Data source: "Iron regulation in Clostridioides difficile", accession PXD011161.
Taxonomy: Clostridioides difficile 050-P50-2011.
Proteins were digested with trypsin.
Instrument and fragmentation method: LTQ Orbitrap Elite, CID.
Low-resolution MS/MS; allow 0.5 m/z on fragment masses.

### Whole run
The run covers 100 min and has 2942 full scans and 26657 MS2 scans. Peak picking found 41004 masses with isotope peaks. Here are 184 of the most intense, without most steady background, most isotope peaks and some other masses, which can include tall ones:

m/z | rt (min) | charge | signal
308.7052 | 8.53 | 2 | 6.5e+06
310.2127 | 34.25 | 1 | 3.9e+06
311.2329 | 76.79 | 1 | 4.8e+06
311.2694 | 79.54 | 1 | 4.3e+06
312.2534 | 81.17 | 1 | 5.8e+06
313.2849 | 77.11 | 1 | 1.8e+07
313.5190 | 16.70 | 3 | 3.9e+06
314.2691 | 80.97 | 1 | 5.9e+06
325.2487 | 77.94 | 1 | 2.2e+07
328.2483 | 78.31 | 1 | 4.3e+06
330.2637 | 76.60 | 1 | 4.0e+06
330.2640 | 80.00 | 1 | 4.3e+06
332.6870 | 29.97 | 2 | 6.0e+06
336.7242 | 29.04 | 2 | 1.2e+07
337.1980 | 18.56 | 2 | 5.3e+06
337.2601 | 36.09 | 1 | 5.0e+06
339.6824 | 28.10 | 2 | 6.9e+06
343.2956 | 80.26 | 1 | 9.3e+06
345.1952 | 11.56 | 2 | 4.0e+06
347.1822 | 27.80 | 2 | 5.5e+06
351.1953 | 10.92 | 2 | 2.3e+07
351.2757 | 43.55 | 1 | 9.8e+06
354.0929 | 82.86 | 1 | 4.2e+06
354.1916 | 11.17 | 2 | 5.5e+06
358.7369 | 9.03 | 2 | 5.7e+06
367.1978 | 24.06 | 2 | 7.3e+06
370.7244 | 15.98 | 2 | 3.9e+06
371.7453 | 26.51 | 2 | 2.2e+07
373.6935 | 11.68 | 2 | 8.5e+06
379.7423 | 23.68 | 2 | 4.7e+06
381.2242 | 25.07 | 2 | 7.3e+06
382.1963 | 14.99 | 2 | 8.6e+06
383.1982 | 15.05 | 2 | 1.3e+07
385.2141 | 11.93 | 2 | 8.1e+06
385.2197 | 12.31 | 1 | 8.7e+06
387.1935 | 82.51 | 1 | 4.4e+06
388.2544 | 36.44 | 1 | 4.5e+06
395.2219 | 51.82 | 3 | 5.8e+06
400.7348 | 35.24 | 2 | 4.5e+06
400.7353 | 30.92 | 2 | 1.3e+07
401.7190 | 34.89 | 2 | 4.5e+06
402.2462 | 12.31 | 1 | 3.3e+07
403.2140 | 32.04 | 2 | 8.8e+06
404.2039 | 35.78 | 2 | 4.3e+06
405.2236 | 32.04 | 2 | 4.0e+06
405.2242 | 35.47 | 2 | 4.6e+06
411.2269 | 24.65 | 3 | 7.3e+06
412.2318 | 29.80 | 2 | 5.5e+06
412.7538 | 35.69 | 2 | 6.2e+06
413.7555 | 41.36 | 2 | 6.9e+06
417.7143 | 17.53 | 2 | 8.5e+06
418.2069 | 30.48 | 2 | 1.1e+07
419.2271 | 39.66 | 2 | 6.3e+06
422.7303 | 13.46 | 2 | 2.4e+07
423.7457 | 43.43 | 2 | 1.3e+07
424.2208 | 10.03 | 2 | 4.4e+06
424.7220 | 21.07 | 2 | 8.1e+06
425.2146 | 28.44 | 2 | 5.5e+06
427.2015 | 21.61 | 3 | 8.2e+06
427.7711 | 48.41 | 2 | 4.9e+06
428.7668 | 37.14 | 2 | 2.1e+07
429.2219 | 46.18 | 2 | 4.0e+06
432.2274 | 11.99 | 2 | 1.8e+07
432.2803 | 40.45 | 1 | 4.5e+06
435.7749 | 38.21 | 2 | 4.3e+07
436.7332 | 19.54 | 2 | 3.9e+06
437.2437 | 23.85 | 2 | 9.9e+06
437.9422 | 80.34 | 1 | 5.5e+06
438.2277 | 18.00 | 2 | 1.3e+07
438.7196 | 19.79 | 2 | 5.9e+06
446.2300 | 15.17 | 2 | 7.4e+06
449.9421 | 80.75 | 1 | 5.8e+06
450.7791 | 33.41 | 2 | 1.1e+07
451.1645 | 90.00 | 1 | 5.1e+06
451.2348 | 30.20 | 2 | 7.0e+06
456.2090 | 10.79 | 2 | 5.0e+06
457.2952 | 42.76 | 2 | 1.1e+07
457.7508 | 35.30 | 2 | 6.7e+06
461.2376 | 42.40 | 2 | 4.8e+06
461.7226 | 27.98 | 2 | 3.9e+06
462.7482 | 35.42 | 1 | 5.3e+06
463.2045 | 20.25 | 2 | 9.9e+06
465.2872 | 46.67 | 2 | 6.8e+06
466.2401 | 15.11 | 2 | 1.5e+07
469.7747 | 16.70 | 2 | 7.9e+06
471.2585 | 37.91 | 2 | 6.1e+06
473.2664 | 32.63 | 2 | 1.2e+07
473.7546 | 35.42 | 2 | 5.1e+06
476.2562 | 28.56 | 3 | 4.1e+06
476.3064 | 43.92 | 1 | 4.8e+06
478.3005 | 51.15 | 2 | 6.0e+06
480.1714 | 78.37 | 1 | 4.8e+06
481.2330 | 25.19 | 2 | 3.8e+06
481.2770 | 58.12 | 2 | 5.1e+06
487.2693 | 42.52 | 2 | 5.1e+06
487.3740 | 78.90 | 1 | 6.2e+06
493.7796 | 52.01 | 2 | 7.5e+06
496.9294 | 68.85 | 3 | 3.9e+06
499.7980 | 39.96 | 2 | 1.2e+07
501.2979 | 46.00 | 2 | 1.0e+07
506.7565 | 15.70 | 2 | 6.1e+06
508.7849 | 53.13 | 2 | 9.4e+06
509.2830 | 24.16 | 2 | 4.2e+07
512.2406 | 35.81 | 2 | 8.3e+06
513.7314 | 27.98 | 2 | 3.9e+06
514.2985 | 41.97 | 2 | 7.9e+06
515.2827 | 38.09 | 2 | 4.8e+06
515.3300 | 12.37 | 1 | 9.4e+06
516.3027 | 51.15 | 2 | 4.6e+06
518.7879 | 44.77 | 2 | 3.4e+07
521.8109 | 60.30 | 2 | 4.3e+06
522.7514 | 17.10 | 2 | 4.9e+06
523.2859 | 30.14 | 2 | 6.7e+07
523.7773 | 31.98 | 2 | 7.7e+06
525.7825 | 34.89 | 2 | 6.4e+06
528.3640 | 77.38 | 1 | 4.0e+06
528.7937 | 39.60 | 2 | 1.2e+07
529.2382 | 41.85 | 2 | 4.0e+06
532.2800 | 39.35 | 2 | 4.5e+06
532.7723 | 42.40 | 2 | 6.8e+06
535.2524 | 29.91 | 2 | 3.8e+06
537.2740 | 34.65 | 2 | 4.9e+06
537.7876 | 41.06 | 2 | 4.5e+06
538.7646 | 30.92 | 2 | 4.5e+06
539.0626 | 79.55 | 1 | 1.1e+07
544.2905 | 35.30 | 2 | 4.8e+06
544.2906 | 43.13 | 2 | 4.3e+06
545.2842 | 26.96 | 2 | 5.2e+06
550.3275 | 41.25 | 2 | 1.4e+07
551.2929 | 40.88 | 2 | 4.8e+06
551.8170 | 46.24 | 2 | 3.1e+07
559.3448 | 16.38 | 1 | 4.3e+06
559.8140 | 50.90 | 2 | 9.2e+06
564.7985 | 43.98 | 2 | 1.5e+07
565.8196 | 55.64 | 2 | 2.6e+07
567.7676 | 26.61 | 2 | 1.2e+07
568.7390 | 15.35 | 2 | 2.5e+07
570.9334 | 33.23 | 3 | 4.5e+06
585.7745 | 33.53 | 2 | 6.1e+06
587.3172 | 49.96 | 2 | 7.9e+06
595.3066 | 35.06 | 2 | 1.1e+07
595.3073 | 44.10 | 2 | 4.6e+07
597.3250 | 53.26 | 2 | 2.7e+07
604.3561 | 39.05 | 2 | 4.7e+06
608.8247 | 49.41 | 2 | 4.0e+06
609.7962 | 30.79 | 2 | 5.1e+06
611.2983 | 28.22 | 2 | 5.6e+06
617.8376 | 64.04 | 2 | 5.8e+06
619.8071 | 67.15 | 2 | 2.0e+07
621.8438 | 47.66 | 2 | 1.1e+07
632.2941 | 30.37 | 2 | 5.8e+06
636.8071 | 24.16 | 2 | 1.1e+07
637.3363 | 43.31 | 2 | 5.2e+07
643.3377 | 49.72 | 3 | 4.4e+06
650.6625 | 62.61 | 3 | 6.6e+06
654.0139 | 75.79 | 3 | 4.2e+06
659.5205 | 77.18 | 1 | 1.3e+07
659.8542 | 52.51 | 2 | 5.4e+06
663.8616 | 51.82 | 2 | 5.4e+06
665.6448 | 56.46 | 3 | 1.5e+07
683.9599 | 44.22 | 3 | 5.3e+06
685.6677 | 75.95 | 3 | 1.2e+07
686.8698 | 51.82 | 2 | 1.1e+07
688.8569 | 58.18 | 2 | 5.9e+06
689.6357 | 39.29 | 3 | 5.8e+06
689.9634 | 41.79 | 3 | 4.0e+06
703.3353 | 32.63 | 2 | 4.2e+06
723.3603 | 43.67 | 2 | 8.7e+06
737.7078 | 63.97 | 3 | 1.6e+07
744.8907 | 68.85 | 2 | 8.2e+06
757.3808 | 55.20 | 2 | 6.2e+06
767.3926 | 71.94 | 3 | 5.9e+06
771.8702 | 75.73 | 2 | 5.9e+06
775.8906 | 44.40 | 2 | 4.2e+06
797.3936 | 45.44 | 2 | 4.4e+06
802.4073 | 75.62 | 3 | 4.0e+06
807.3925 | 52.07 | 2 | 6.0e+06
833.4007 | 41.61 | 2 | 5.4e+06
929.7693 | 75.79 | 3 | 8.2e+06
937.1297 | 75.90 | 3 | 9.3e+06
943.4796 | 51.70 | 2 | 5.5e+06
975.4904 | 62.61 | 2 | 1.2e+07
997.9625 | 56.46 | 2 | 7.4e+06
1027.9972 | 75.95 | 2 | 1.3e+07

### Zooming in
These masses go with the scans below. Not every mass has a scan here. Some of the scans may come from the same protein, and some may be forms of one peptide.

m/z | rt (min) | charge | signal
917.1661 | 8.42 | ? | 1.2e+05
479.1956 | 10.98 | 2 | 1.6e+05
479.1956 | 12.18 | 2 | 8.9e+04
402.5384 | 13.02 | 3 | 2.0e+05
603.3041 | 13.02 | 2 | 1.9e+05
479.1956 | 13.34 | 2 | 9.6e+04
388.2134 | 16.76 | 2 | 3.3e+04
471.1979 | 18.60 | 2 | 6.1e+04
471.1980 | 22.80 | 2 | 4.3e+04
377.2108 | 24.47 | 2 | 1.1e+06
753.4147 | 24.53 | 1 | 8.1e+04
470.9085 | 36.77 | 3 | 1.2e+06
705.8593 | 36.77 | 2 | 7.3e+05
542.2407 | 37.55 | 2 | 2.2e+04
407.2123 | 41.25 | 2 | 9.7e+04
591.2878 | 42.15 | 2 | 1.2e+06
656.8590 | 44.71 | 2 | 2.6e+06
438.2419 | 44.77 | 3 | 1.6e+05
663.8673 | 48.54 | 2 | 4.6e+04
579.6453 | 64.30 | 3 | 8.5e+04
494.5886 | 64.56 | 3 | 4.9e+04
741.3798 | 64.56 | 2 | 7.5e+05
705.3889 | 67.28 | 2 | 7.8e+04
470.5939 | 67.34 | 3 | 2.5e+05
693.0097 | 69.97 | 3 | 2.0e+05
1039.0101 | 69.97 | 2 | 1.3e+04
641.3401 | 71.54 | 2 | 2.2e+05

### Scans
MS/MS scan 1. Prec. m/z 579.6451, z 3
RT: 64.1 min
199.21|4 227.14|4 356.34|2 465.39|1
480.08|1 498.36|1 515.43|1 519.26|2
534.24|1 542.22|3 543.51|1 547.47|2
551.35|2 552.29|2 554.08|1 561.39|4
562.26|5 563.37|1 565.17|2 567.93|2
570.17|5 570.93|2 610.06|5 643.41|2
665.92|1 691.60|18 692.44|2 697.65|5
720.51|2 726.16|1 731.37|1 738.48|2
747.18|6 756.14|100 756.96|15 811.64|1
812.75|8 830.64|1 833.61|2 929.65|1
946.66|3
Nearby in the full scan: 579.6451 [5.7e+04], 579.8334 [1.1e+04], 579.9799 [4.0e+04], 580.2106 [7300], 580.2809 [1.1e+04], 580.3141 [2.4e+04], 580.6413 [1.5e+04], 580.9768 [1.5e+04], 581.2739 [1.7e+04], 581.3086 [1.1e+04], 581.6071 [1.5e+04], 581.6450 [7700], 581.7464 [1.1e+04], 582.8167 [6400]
Peptide: IIEYAPAFSLDDKVR
P(correct): 0.90
Protein: Pyruvate carboxylase (pycA, Q18CA4)
Assigned peaks: 610.06 y11(2+) | 691.60 y12(2+) | 756.14 y13(2+) | 812.75 y14(2+) | 542.22 y14(3+) | 227.14 b2 | 199.21 a2 | 562.26 a5

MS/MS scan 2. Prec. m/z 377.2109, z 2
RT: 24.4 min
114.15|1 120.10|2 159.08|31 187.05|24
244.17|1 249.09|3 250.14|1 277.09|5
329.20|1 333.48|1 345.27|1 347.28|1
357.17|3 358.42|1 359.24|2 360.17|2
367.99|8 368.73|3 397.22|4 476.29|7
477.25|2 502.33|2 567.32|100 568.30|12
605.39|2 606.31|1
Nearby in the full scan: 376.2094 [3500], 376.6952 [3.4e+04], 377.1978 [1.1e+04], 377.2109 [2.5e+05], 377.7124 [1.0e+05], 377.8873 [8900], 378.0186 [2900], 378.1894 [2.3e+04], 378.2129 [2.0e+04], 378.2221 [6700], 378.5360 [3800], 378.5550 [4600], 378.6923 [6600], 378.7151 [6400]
Peptide: SVGIYSK
P(correct): 0.98
Protein: Pyruvate carboxylase (pycA, Q18CA4)
Assigned peaks: 397.22 y3 | 567.32 y5 | 187.05 b2 | 244.17 b3 | 357.17 b4 | 502.33 b5-H2O | 159.08 a2 | 367.99 precursor-H2O(2+) | 568.30 y5 M+1

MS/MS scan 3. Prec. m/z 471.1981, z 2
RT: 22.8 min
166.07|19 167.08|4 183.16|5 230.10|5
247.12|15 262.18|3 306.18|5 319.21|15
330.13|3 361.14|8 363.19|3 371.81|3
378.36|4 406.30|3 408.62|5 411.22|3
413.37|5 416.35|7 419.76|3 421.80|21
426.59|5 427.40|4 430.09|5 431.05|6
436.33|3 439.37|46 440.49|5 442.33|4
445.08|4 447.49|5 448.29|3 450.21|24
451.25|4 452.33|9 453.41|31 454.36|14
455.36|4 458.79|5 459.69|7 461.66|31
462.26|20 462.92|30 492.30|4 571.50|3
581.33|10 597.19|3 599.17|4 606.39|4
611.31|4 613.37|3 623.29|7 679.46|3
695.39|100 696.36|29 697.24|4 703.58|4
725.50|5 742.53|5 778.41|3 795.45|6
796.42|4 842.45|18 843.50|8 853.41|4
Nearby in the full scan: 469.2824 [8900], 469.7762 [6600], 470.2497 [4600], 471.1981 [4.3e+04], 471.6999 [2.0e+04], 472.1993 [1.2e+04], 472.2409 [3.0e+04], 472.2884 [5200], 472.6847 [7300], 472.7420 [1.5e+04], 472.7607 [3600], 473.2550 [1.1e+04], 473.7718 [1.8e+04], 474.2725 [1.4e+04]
Peptide: VM(+15.99)NMMGDK
P(correct): 0.99
Protein: Pyruvate carboxylase (pycA, Q18CA4)
Assigned peaks: 262.18 y2 | 319.21 y3 | 450.21 y4 | 581.33 y5 | 695.39 y6 | 842.45 y7 | 421.80 y7(2+) | 247.12 b2 | 361.14 b3 | 492.30 b4 | 623.29 b5 | 795.45 b7 | 462.26 precursor-H2O(2+) | 451.25 y4 M+1 | 696.36 y6 M+1 | 796.42 b7 M+1 | 843.50 y7 M+1

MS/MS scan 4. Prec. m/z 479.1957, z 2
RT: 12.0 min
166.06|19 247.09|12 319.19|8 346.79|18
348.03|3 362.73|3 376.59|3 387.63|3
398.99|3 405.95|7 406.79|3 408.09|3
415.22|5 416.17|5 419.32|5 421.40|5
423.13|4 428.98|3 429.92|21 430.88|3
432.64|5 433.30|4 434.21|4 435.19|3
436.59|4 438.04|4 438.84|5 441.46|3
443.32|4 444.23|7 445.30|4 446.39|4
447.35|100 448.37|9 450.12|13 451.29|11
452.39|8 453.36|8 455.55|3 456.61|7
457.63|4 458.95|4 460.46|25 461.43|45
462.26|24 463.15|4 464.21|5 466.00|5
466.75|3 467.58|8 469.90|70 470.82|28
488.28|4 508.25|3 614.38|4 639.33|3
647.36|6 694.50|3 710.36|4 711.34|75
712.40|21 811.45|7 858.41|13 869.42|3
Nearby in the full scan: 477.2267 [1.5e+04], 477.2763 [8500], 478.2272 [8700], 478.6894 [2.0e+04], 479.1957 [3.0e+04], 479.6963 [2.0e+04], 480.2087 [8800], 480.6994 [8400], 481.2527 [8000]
Compared with scan 3, this peptide measures about 16.00 Da heavier. Shared peaks include scan 3's b2, y3 and y4. Moved by the same mass: that scan's b4 to 508.25, b5 to 639.33, b7 to 811.45, y6 to 711.34, y7 to 858.41.
Peptide: VM(+15.99)NM(+15.99)MGDK
P(correct): 0.90
Could also be: VM(+15.99)NMM(+15.99)GDK (0.10)
Localization is not certain.
Protein: Pyruvate carboxylase (pycA, Q18CA4)
Assigned peaks under the best match: 319.19 y3 | 450.12 y4 | 711.34 y6 | 858.41 y7 | 429.92 y7(2+) | 247.09 b2 | 508.25 b4 | 639.33 b5 | 811.45 b7 | 433.30 y4-NH3 | 469.90 precursor-H2O(2+) | 712.40 y6 M+1

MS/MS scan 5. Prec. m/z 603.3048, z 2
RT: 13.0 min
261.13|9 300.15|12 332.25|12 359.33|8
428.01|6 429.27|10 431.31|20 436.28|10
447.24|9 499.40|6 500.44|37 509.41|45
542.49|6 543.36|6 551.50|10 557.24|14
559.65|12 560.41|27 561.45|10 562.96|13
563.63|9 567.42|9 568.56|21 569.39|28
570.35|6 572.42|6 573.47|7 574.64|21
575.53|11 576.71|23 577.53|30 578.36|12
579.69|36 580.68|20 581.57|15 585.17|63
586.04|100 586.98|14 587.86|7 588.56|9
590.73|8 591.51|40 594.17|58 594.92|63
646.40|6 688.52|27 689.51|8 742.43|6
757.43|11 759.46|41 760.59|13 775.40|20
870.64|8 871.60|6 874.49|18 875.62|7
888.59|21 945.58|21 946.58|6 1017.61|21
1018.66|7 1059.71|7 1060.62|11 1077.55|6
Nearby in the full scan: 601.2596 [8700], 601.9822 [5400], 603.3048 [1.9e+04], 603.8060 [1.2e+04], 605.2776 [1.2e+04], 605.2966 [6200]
Peptide: STEEAKEVANK
P(correct): 0.99
Protein: Pyruvate carboxylase (pycA, Q18CA4)
Assigned peaks: 261.13 y2 | 332.25 y3 | 431.31 y4 | 560.41 y5 | 688.52 y6 | 759.46 y7 | 888.59 y8 | 1017.61 y9 | 509.41 y9(2+) | 447.24 b4 | 646.40 b6 | 775.40 b7 | 874.49 b8 | 945.58 b9 | 1059.71 b10 | 542.49 y5-H2O | 742.43 y7-NH3 | 870.64 y8-H2O | 300.15 b3-H2O | 429.27 b4-H2O | 757.43 b7-H2O | 594.17 precursor-H2O(2+) | 561.45 y5 M+1 | 689.51 y6 M+1 | 760.59 y7 M+1 | 875.62 b8 M+1 | 946.58 b9 M+1 | 1018.66 y9 M+1

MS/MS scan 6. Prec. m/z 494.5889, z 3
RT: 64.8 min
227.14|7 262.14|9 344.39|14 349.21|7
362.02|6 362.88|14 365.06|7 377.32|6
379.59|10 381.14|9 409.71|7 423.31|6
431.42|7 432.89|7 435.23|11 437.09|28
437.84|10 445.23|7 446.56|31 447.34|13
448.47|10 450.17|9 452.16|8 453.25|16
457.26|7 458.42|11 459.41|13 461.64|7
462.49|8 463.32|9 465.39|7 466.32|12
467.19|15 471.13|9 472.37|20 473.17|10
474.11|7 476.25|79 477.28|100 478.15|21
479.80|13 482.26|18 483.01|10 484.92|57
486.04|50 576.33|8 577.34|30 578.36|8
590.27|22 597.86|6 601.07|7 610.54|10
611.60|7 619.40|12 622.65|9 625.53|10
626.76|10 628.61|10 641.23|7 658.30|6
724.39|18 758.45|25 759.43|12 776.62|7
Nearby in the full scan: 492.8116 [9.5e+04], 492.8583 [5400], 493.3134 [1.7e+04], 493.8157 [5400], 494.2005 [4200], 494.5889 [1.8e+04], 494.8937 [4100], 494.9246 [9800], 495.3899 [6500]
Against scan 1, the neutral mass is about 255.17 Da lighter. Recurring here: scan 1's b2. Shifted by that mass, divided by the ion's charge: that scan's y11(2+) to 482.26 (y9(2+) here), y13(2+) to 628.61 (y11(2+) here).
Peptide: IIEYAPAFSLDDK
P(correct): 0.99
Protein: Pyruvate carboxylase (pycA, Q18CA4)
Assigned peaks: 262.14 y2 | 377.32 y3 | 577.34 y5 | 724.39 y6 | 362.88 y6(2+) | 446.56 y8(2+) | 482.26 y9(2+) | 628.61 y11(2+) | 227.14 b2 | 590.27 b5 | 344.39 b6(2+) | 758.45 b7 | 453.25 b8(2+) | 578.36 y5 M+1 | 759.43 b7 M+1

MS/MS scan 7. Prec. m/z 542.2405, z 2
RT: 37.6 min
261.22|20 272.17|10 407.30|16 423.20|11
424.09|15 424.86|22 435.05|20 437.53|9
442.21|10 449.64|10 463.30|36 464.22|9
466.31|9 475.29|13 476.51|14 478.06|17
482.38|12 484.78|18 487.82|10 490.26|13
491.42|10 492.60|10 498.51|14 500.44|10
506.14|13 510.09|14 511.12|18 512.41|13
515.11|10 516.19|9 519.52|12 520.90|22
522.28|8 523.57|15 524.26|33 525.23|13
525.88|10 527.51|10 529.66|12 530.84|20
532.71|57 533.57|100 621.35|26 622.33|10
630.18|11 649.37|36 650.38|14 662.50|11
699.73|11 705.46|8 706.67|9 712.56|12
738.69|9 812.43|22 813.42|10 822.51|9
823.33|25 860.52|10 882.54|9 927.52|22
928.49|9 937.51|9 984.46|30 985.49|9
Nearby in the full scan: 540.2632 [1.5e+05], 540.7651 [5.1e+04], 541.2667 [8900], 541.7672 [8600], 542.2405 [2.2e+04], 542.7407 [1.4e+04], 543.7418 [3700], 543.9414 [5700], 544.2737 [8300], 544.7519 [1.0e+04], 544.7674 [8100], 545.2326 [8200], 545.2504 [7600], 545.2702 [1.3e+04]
Peptide: VGDYWSDNK
P(correct): 0.99
Protein: histidine kinase (divJ, A0AB74R4E6)
Assigned peaks: 261.22 y2 | 463.30 y4 | 649.37 y5 | 812.43 y6 | 927.52 y7 | 984.46 y8 | 272.17 b3 | 621.35 b5 | 823.33 b7 | 937.51 b8 | 533.57 precursor-H2O(2+) | 464.22 y4 M+1 | 622.33 b5 M+1 | 650.38 y5 M+1 | 813.42 y6 M+1 | 928.49 y7 M+1 | 985.49 y8 M+1

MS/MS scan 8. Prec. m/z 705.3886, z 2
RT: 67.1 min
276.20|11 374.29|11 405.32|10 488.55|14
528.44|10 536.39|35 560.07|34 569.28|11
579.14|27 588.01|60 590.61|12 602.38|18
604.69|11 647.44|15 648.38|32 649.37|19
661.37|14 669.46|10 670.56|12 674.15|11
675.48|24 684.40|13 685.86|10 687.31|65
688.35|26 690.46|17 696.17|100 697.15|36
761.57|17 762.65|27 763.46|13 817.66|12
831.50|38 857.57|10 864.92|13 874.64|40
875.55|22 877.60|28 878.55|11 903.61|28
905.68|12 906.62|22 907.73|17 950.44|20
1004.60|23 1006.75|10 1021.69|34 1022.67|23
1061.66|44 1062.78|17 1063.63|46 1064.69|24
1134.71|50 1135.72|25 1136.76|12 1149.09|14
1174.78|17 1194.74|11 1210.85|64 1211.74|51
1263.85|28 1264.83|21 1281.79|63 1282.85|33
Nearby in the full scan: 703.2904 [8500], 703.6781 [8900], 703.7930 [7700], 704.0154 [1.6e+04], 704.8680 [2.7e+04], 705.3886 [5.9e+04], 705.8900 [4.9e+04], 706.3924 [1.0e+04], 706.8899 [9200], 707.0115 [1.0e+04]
Peptide: KAFGEDIIFIEK
P(correct): 0.99
Protein: Pyruvate carboxylase (pycA, Q18CA4)
Assigned peaks: 276.20 y2 | 536.39 y4 | 762.65 y6 | 877.60 y7 | 1006.75 y8 | 1063.63 y9 | 1210.85 y10 | 1281.79 y11 | 648.38 b6 | 761.57 b7 | 874.64 b8 | 1021.69 b9 | 1134.71 b10 | 1263.85 b11 | 857.57 b8-NH3 | 1004.60 b9-NH3 | 696.17 precursor-H2O(2+) | 763.46 y6 M+1 | 875.55 b8 M+1 | 878.55 y7 M+1 | 1022.67 b9 M+1 | 1064.69 y9 M+1 | 1135.72 b10 M+1 | 1211.74 y10 M+1 | 1264.83 b11 M+1 | 1282.85 y11 M+1

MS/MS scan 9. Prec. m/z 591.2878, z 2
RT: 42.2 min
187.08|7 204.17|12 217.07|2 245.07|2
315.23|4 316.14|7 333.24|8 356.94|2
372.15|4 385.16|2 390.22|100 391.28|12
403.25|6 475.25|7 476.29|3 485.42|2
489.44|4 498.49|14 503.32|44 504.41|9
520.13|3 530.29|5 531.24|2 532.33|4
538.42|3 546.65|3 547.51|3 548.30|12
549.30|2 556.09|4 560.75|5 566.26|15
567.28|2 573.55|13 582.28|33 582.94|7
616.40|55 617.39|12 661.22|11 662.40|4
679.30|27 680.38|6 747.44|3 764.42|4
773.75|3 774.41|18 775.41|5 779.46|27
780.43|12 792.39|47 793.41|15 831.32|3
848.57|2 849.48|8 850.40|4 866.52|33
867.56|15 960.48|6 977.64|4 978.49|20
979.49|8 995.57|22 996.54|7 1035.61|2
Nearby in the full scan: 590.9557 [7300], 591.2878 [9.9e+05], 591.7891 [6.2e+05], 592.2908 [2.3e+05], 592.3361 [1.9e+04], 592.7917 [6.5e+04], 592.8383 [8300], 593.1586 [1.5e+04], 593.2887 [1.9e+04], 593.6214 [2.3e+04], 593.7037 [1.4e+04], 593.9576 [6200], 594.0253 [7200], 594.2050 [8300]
Peptide: ADESYLIGEGK
P(correct): 0.99
Protein: Pyruvate carboxylase (pycA, Q18CA4)
Assigned peaks: 204.17 y2 | 333.24 y3 | 390.22 y4 | 503.32 y5 | 616.40 y6 | 779.46 y7 | 866.52 y8 | 995.57 y9 | 498.49 y9(2+) | 187.08 b2 | 403.25 b4 | 566.26 b5 | 679.30 b6 | 792.39 b7 | 978.49 b9 | 1035.61 b10 | 315.23 y3-H2O | 372.15 y4-H2O | 848.57 y8-H2O | 385.16 b4-H2O | 548.30 b5-H2O | 661.22 b6-H2O | 774.41 b7-H2O | 960.48 b9-H2O | 764.42 a7 | 582.28 precursor-H2O(2+) | 391.28 y4 M+1 | 504.41 y5 M+1 | 549.30 b5-H2O M+1 | 567.28 b5 M+1 | 617.39 y6 M+1 | 662.40 b6-H2O M+1 | 680.38 b6 M+1 | 775.41 b7-H2O M+1 | 780.43 y7 M+1 | 793.41 b7 M+1 | 867.56 y8 M+1 | 979.49 b9 M+1 | 996.54 y9 M+1

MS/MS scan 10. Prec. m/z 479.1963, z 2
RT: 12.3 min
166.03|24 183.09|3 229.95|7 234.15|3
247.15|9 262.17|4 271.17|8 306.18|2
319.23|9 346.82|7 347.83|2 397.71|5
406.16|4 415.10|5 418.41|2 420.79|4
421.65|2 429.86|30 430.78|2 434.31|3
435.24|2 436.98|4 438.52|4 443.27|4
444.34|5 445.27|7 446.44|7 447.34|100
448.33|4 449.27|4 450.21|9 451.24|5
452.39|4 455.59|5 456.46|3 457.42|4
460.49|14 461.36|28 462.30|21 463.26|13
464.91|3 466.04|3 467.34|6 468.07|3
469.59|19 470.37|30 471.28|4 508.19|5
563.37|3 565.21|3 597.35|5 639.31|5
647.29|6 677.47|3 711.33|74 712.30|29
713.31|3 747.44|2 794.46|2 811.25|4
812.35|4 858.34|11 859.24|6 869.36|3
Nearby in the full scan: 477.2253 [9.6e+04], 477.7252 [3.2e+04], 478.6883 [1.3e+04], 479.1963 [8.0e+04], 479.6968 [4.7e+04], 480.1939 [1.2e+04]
The same precursor as scan 4 and at about the same time. Shared peaks include that scan's b4, b5, b7, y3, y4, y6, y7 and y7(2+).
Peptide: VM(+15.99)NM(+15.99)MGDK
P(correct): 0.80
Could also be: VM(+15.99)NMM(+15.99)GDK (0.15)
Localization is not certain.
Protein: Pyruvate carboxylase (pycA, Q18CA4)
Assigned peaks under the best match: 262.17 y2 | 319.23 y3 | 450.21 y4 | 597.35 y5 | 711.33 y6 | 858.34 y7 | 429.86 y7(2+) | 247.15 b2 | 508.19 b4 | 639.31 b5 | 811.25 b7 | 470.37 precursor-H2O(2+) | 712.30 y6 M+1 | 859.24 y7 M+1

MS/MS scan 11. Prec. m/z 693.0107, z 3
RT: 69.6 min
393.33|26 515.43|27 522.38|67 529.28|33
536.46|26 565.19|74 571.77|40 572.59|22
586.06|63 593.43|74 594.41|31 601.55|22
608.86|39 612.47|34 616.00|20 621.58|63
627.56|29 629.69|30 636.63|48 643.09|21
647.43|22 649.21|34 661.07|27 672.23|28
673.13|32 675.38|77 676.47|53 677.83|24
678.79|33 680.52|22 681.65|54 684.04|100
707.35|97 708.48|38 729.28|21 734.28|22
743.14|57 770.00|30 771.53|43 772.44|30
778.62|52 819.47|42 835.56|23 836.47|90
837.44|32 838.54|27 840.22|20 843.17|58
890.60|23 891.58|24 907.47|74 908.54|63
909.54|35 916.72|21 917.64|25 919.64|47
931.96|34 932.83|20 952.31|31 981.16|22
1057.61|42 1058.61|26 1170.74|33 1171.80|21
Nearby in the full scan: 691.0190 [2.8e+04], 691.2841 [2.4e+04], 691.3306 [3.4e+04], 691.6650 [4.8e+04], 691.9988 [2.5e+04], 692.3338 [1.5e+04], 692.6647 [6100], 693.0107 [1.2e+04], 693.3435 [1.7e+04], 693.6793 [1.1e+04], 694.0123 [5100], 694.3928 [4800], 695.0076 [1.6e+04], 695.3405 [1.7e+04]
Peptide: VDAIHPGYGFLAENAEFAR
P(correct): 0.99
Protein: Pyruvate carboxylase (pycA, Q18CA4)
Assigned peaks: 393.33 y3 | 522.38 y4 | 593.43 y5 | 707.35 y6 | 836.47 y7 | 907.47 y8 | 771.53 y14(2+) | 840.22 y15(2+) | 931.96 y17(2+) | 536.46 b5 | 1057.61 b10 | 529.28 b10(2+) | 1170.74 b11 | 586.06 b11(2+) | 621.58 b12(2+) | 743.14 b14(2+) | 778.62 b15(2+) | 843.17 b16(2+) | 916.72 b17(2+) | 952.31 b18(2+) | 835.56 b8-H2O | 594.41 y5 M+1 | 708.48 y6 M+1 | 837.44 y7 M+1 | 1058.61 b10 M+1 | 1171.80 b11 M+1

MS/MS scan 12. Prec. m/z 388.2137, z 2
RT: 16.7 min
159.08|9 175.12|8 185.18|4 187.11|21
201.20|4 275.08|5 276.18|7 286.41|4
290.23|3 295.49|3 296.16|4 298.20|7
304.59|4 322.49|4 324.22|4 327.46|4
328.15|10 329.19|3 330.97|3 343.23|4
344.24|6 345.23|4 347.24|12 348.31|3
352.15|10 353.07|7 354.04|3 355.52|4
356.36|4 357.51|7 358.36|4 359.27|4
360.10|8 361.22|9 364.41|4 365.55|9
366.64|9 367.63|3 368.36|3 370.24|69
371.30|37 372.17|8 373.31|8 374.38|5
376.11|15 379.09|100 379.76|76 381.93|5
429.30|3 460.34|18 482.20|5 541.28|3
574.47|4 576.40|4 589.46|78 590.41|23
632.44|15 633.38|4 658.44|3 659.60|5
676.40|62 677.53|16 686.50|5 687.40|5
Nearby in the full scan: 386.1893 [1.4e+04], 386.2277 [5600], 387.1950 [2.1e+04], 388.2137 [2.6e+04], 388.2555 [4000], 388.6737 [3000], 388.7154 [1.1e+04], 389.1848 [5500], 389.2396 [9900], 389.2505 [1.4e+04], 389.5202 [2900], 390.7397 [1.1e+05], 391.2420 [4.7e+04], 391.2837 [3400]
Peptide: VSELAEK
P(correct): 0.98
Protein: SEC-C domain-containing protein (KRQ00_002227, A0A9P4DA06)
Assigned peaks: 276.18 y2 | 347.24 y3 | 460.34 y4 | 589.46 y5 | 676.40 y6 | 187.11 b2 | 429.30 b4 | 658.44 y6-H2O | 298.20 b3-H2O | 482.20 b5-H2O | 159.08 a2 | 379.09 precursor-H2O(2+) | 590.41 y5 M+1 | 677.53 y6 M+1

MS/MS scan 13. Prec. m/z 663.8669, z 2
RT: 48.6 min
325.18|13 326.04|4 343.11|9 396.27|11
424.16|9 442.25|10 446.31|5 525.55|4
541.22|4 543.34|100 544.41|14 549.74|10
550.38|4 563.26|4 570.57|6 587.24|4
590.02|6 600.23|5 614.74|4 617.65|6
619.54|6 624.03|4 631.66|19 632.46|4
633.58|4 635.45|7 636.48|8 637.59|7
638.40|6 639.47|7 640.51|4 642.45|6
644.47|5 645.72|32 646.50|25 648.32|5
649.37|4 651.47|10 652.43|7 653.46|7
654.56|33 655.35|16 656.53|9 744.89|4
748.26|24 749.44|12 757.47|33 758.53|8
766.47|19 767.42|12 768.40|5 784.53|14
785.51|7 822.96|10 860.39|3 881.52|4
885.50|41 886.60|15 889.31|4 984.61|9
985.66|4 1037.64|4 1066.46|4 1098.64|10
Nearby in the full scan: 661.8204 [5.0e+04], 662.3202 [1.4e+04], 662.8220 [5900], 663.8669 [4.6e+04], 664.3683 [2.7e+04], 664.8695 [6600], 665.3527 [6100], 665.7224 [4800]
Peptide: EVNVQTIPGVE(+14.02)K
P(correct): 0.90
Protein: Pyruvate carboxylase (pycA, Q18CA4)
Assigned peaks: 446.31 y4 | 543.34 y5 | 757.47 y7 | 885.50 y8 | 984.61 y9 | 1098.64 y10 | 549.74 y10(2+) | 343.11 b3 | 442.25 b4 | 784.53 b7 | 881.52 b8 | 1037.64 b10 | 639.47 y6-NH3 | 325.18 b3-H2O | 424.16 b4-H2O | 766.47 b7-H2O | 654.56 precursor-H2O(2+) | 544.41 y5 M+1 | 758.53 y7 M+1 | 785.51 b7 M+1 | 886.60 y8 M+1 | 985.66 y9 M+1

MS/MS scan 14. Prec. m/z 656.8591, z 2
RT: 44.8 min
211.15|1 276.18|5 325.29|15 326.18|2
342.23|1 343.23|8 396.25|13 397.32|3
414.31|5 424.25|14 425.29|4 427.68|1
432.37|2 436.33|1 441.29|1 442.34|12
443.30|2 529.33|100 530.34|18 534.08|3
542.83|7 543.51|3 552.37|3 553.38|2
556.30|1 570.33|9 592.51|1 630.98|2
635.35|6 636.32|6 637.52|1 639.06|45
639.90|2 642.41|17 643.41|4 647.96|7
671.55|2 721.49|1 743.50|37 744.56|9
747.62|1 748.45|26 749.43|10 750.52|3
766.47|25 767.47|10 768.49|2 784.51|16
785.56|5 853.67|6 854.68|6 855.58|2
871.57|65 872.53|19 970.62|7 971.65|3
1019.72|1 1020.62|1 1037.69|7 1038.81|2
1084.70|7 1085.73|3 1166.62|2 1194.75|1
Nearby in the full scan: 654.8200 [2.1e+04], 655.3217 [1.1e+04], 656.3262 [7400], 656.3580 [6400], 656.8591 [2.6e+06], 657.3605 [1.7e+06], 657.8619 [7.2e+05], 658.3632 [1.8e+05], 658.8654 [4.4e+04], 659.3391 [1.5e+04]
Against scan 13, the neutral mass is about 14.02 Da lighter. Recurring here: scan 13's b3, b4, b7 and b10. Moved by the same mass: scan 13's y5 to 529.33, y7 to 743.50, y8 to 871.57, y9 to 970.62, y10 to 1084.70.
Peptide: EVNVQTIPGVEK
P(correct): 0.99
Protein: Pyruvate carboxylase (pycA, Q18CA4)
Assigned peaks: 276.18 y2 | 529.33 y5 | 642.41 y6 | 743.50 y7 | 871.57 y8 | 970.62 y9 | 1084.70 y10 | 542.83 y10(2+) | 343.23 b3 | 442.34 b4 | 570.33 b5 | 784.51 b7 | 1037.69 b10 | 1166.62 b11 | 325.29 b3-H2O | 424.25 b4-H2O | 552.37 b5-H2O | 766.47 b7-H2O | 647.96 precursor-H2O(2+) | 443.30 b4 M+1 | 530.34 y5 M+1 | 744.56 y7 M+1 | 785.56 b7 M+1 | 872.53 y8 M+1 | 971.65 y9 M+1 | 1038.81 b10 M+1 | 1085.73 y10 M+1

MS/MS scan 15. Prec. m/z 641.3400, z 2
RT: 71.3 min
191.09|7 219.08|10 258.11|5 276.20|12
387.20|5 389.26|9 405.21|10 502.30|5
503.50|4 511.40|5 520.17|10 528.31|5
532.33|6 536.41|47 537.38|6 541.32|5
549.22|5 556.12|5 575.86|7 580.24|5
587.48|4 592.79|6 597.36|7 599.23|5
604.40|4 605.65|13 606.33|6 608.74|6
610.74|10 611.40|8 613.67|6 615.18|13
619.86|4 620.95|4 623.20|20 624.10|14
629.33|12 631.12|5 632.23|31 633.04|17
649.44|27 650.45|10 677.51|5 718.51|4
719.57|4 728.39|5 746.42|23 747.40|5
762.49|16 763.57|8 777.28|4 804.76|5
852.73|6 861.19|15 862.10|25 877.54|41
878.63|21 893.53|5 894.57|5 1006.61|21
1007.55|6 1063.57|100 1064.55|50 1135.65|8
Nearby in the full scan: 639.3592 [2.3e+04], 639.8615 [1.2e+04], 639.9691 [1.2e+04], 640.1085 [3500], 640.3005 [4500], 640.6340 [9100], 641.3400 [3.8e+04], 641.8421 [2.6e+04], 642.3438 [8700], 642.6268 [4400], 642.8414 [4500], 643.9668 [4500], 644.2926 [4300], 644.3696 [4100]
Compared with scan 8, the neutral mass is about 128.10 Da lighter. The peaks in common include that scan's y4, y6, y7 and y9. Shifted by that mass: that scan's b6 to 520.17 (b5 here), b8 to 746.42 (b7 here), b9 to 893.53 (b8 here), b11 to 1135.65 (b10 here).
Peptide: AFGEDIIFIEK
P(correct): 0.99
Protein: Pyruvate carboxylase (pycA, Q18CA4)
Assigned peaks: 389.26 y3 | 536.41 y4 | 649.44 y5 | 762.49 y6 | 877.54 y7 | 1063.57 y9 | 532.33 y9(2+) | 219.08 b2 | 405.21 b4 | 520.17 b5 | 746.42 b7 | 893.53 b8 | 1135.65 b10 | 387.20 b4-H2O | 502.30 b5-H2O | 728.39 b7-H2O | 191.09 a2 | 718.51 a7 | 276.20 y2 or b3 | 1006.61 y8 or b9 | 632.23 precursor-H2O(2+) | 537.38 y4 M+1 | 650.45 y5 M+1 | 747.40 b7 M+1 | 763.57 y6 M+1 | 878.63 y7 M+1 | 1064.55 y9 M+1

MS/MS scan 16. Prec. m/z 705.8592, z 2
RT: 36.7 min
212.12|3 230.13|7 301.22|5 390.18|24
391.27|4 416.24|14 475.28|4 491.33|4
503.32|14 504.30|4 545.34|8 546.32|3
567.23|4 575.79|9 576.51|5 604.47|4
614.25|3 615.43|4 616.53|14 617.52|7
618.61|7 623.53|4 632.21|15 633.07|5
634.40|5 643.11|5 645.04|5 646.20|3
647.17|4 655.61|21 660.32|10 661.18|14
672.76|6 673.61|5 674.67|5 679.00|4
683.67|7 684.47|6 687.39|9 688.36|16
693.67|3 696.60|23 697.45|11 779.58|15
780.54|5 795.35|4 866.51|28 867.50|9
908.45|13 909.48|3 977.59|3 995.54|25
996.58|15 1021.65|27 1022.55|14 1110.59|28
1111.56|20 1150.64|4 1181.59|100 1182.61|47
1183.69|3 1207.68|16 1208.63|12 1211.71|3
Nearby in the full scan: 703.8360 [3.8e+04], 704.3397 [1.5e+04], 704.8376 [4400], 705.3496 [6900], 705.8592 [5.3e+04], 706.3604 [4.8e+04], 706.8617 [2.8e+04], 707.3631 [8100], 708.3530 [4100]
Relative to scan 9, the neutral mass is about 229.14 Da heavier. The peaks in common include that scan's y4, y5, y6, y7, y8 and y9. Shifted by that mass: that scan's b2 to 416.24 (b4 here), b4 to 632.21 (b6 here), b5 to 795.35 (b7 here), b6 to 908.45 (b8 here), b7 to 1021.65 (b9 here).
Peptide: TKADESYLIGEGK
P(correct): 0.99
Protein: Pyruvate carboxylase (pycA, Q18CA4)
Assigned peaks: 390.18 y4 | 503.32 y5 | 616.53 y6 | 779.58 y7 | 866.51 y8 | 995.54 y9 | 1110.59 y10 | 1181.59 y11 | 655.61 y12(2+) | 230.13 b2 | 301.22 b3 | 416.24 b4 | 545.34 b5 | 632.21 b6 | 795.35 b7 | 908.45 b8 | 1021.65 b9 | 1207.68 b11 | 977.59 y9-H2O | 212.12 b2-H2O | 614.25 b6-H2O | 615.43 b6-NH3 | 391.27 y4 M+1 | 504.30 y5 M+1 | 546.32 b5 M+1 | 617.52 y6 M+1 | 633.07 b6 M+1 | 780.54 y7 M+1 | 867.50 y8 M+1 | 909.48 b8 M+1 | 996.58 y9 M+1 | 1022.55 b9 M+1 | 1111.56 y10 M+1 | 1182.61 y11 M+1 | 1208.63 b11 M+1

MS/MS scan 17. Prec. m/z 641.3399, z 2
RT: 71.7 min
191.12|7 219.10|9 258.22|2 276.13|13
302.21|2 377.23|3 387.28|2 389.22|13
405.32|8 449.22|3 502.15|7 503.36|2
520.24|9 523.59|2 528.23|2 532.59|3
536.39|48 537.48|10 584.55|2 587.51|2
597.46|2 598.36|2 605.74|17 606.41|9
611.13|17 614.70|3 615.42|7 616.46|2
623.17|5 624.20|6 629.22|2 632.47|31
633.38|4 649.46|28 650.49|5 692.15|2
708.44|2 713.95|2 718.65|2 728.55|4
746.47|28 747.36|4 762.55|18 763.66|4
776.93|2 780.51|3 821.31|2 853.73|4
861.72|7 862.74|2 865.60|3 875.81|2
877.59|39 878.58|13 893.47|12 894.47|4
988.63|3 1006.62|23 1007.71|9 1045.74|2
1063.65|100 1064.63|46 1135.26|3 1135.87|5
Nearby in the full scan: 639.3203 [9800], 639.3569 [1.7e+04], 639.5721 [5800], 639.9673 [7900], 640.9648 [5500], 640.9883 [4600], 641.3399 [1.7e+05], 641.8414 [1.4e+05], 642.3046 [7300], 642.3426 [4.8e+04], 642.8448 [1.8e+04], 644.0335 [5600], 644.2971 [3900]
The same precursor as scan 15 and at about the same time. Recurring here: that scan's b7, b8, y3, y4, y5, y6, y7 and y9.
Peptide: AFGEDIIFIEK
P(correct): 0.99
Protein: Pyruvate carboxylase (pycA, Q18CA4)
Assigned peaks: 389.22 y3 | 536.39 y4 | 649.46 y5 | 762.55 y6 | 877.59 y7 | 1063.65 y9 | 605.74 y10(2+) | 219.10 b2 | 405.32 b4 | 520.24 b5 | 746.47 b7 | 893.47 b8 | 387.28 b4-H2O | 615.42 b6-H2O | 728.55 b7-H2O | 191.12 a2 | 377.23 a4 | 865.60 a8 | 276.13 y2 or b3 | 1006.62 y8 or b9 | 632.47 precursor-H2O(2+) | 537.48 y4 M+1 | 616.46 b6-H2O M+1 | 650.49 y5 M+1 | 747.36 b7 M+1 | 763.66 y6 M+1 | 878.58 y7 M+1 | 894.47 b8 M+1 | 1064.63 y9 M+1

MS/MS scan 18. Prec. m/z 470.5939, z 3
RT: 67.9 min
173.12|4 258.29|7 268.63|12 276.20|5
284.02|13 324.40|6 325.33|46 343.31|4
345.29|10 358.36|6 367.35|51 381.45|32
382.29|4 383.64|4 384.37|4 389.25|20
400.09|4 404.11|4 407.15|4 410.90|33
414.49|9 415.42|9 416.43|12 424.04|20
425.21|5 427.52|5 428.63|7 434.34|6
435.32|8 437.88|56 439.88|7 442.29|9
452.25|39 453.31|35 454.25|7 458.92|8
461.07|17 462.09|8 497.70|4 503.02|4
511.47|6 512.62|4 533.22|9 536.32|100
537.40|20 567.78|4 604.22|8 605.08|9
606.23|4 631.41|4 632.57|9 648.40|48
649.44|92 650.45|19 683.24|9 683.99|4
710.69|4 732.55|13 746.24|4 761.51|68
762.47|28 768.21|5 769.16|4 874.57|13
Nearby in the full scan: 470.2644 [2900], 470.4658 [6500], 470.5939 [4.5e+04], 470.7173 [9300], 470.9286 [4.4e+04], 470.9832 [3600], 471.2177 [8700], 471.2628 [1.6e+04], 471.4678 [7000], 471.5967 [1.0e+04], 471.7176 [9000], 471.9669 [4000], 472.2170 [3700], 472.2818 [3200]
Same neutral mass as scan 8, at another charge. The peaks in common include scan 8's b6, b7, b8, y2 and y4.
Peptide: KAFGEDIIFIEK
P(correct): 0.99
Protein: Pyruvate carboxylase (pycA, Q18CA4)
Assigned peaks: 276.20 y2 | 389.25 y3 | 536.32 y4 | 268.63 y4(2+) | 649.44 y5 | 533.22 b5 | 648.40 b6 | 761.51 b7 | 381.45 b7(2+) | 874.57 b8 | 437.88 b8(2+) | 511.47 b9(2+) | 632.57 b11(2+) or y11-H2O(2+) | 537.40 y4 M+1 | 650.45 y5 M+1

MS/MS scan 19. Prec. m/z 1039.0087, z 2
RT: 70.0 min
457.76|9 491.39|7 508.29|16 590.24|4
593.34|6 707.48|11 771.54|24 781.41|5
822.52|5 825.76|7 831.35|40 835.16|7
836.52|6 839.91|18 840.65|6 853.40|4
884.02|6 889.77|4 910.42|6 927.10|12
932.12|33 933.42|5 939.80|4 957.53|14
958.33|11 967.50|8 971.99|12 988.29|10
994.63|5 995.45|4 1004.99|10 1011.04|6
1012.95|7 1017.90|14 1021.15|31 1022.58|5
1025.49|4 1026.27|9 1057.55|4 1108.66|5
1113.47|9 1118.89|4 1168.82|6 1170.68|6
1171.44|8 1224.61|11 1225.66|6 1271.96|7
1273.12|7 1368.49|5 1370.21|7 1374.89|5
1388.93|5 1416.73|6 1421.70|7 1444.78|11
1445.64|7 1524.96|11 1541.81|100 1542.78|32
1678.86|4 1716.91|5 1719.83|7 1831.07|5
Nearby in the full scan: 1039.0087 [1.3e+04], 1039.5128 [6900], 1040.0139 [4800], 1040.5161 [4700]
The same neutral mass as scan 11, in a different charge state and at about the same time. The peaks in common include scan 11's b10, b11, y5, y6, y7, y14(2+), y15(2+) and y17(2+).
Peptide: VDAIHPGYGFLAENAEFAR
P(correct): 0.99
Protein: Pyruvate carboxylase (pycA, Q18CA4)
Assigned peaks: 593.34 y5 | 707.48 y6 | 836.52 y7 | 1224.61 y11 | 1444.78 y13 | 1541.81 y14 | 771.54 y14(2+) | 1678.86 y15 | 839.91 y15(2+) | 932.12 y17(2+) | 853.40 b8 | 910.42 b9 | 1057.55 b10 | 1170.68 b11 | 831.35 y15-H2O(2+) | 508.29 a5 | 1225.66 y11 M+1 | 1445.64 y13 M+1 | 1542.78 y14 M+1

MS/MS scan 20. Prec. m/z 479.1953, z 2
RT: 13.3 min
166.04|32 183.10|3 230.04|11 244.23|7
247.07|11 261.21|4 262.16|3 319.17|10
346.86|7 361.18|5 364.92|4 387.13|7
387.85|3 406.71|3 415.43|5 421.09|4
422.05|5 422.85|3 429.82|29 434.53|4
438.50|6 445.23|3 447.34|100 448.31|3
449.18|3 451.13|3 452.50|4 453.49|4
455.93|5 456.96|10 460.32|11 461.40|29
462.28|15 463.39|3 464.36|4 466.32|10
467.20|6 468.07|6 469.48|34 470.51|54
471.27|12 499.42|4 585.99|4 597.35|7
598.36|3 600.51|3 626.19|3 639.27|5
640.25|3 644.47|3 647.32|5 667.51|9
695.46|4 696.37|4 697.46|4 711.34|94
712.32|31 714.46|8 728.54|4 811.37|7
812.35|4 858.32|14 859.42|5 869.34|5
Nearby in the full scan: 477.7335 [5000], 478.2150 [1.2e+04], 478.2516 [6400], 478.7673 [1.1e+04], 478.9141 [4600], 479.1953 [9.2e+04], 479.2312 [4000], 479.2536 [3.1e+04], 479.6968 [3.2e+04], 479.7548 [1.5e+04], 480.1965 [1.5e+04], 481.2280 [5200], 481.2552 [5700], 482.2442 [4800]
Same precursor as scan 4. A modification may sit on another residue here, which would move the fragments between the two sites. Recurring here: that scan's b2, b5, b7, y3, y6, y7 and y7(2+).
Peptide: VM(+15.99)NMM(+15.99)GDK
P(correct): 0.98
Protein: Pyruvate carboxylase (pycA, Q18CA4)
Assigned peaks: 262.16 y2 | 319.17 y3 | 466.32 y4 | 597.35 y5 | 711.34 y6 | 858.32 y7 | 429.82 y7(2+) | 247.07 b2 | 361.18 b3 | 639.27 b5 | 811.37 b7 | 244.23 y2-H2O | 470.51 precursor-H2O(2+) | 598.36 y5 M+1 | 712.32 y6 M+1 | 812.35 b7 M+1 | 859.42 y7 M+1

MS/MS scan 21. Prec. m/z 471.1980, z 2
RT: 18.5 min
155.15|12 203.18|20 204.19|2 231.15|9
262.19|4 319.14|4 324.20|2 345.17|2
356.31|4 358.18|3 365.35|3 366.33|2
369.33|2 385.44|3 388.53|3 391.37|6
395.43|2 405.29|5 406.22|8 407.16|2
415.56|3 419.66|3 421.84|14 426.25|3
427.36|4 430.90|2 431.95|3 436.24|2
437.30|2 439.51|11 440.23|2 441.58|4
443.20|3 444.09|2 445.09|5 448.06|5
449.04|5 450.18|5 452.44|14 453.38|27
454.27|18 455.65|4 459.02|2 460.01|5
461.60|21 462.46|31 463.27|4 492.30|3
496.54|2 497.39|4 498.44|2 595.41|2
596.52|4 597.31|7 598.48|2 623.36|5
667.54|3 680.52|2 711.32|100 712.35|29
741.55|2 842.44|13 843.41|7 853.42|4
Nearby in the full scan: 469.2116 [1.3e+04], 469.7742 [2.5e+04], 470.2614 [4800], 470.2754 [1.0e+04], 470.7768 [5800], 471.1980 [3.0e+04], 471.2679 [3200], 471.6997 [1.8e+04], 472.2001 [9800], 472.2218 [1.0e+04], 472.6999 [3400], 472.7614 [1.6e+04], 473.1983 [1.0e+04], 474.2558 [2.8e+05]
Same precursor as scan 3, but 4 min earlier. A modification may sit on another residue here, which would move the fragments between the two sites. Shared peaks include that scan's b4, b5, y2, y3, y4, y7 and y7(2+).
Peptide: VMNM(+15.99)MGDK
P(correct): 0.95
Could also be: VMNMM(+15.99)GDK (0.05)
Localization is not certain.
Protein: Pyruvate carboxylase (pycA, Q18CA4)
Assigned peaks under the best match: 262.19 y2 | 319.14 y3 | 450.18 y4 | 597.31 y5 | 711.32 y6 | 842.44 y7 | 421.84 y7(2+) | 231.15 b2 | 345.17 b3 | 492.30 b4 | 623.36 b5 | 203.18 a2 | 462.46 precursor-H2O(2+) | 598.48 y5 M+1 | 712.35 y6 M+1 | 843.41 y7 M+1

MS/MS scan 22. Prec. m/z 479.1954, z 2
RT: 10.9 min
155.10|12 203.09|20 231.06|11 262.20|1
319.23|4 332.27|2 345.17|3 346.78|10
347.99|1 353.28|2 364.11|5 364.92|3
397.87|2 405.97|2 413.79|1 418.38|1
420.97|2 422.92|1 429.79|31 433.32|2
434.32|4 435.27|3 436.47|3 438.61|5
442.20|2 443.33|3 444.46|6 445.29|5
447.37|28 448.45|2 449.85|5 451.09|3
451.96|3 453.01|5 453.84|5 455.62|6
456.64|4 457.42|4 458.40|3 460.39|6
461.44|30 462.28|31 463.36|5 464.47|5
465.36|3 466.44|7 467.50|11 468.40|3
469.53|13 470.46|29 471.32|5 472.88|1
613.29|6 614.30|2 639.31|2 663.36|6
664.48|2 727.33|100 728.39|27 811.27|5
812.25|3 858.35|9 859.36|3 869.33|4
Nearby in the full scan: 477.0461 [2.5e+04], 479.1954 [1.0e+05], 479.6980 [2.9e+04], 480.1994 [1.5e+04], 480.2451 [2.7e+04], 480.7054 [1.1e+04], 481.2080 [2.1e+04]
The same precursor as scan 20, but 2 min earlier. A modification may sit on another residue here, which would move the fragments between the two sites. The peaks in common include that scan's b5, b7, y2, y3, y7 and y7(2+).
Peptide: VMNM(+15.99)M(+15.99)GDK
P(correct): 0.99
Protein: Pyruvate carboxylase (pycA, Q18CA4)
Assigned peaks: 262.20 y2 | 319.23 y3 | 613.29 y5 | 727.33 y6 | 858.35 y7 | 429.79 y7(2+) | 231.06 b2 | 345.17 b3 | 639.31 b5 | 811.27 b7 | 203.09 a2 | 470.46 precursor-H2O(2+) | 614.30 y5 M+1 | 728.39 y6 M+1 | 812.25 b7 M+1 | 859.36 y7 M+1

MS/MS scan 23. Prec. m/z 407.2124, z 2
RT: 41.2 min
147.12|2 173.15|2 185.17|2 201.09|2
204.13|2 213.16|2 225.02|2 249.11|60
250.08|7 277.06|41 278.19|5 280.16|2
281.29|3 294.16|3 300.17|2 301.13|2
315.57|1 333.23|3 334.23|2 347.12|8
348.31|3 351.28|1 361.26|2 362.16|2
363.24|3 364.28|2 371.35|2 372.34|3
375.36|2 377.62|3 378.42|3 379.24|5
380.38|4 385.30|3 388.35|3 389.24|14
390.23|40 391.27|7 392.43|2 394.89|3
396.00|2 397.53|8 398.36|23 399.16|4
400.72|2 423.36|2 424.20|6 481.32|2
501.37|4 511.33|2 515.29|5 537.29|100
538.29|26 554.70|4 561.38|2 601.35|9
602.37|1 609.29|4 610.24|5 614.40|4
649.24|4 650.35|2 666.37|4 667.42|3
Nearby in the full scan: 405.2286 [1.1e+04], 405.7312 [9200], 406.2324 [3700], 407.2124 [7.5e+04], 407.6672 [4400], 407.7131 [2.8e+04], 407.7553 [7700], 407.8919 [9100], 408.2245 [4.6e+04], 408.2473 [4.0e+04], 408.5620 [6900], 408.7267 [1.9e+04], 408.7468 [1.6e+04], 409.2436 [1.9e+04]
Peptide: unassigned

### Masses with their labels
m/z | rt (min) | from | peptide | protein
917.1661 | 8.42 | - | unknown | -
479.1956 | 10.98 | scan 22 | VMNM(+15.99)M(+15.99)GDK | pycA
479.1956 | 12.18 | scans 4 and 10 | VM(+15.99)NM(+15.99)MGDK (site uncertain) | pycA
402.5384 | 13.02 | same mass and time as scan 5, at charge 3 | STEEAKEVANK | pycA
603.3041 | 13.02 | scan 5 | STEEAKEVANK | pycA
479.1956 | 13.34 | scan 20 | VM(+15.99)NMM(+15.99)GDK | pycA
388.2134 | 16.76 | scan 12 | VSELAEK | SEC-C domain-containing protein (A0A9P4DA06)
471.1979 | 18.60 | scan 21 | VMNM(+15.99)MGDK (site uncertain) | pycA
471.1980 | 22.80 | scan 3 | VM(+15.99)NMMGDK | pycA
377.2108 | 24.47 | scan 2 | SVGIYSK | pycA
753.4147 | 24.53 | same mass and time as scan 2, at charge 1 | SVGIYSK | pycA
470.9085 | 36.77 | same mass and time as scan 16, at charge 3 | TKADESYLIGEGK | pycA
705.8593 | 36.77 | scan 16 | TKADESYLIGEGK | pycA
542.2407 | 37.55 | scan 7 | VGDYWSDNK | divJ
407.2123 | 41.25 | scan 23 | unknown | -
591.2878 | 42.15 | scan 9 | ADESYLIGEGK | pycA
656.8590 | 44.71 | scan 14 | EVNVQTIPGVEK | pycA
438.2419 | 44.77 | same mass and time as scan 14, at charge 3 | EVNVQTIPGVEK | pycA
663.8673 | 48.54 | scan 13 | EVNVQTIPGVE(+14.02)K | pycA
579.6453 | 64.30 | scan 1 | IIEYAPAFSLDDKVR | pycA
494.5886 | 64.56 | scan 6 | IIEYAPAFSLDDK | pycA
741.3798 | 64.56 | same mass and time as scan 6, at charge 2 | IIEYAPAFSLDDK | pycA
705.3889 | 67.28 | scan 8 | KAFGEDIIFIEK | pycA
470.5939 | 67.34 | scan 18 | KAFGEDIIFIEK | pycA
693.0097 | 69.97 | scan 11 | VDAIHPGYGFLAENAEFAR | pycA
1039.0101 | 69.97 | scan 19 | VDAIHPGYGFLAENAEFAR | pycA
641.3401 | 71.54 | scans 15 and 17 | AFGEDIIFIEK | pycA

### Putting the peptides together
- Scans 1, 2, 3, 4, 5, 6, 8, 9, 10, 11, 13, 14, 15, 16, 17, 18, 19, 20, 21 and 22: 11 peptides of Pyruvate carboxylase (pycA, Q18CA4). These scans cover residues 31-37, 46-58, 79-97, 113-120, 129-140, 144-154, 194-205 and 242-256 of its 1143 residues.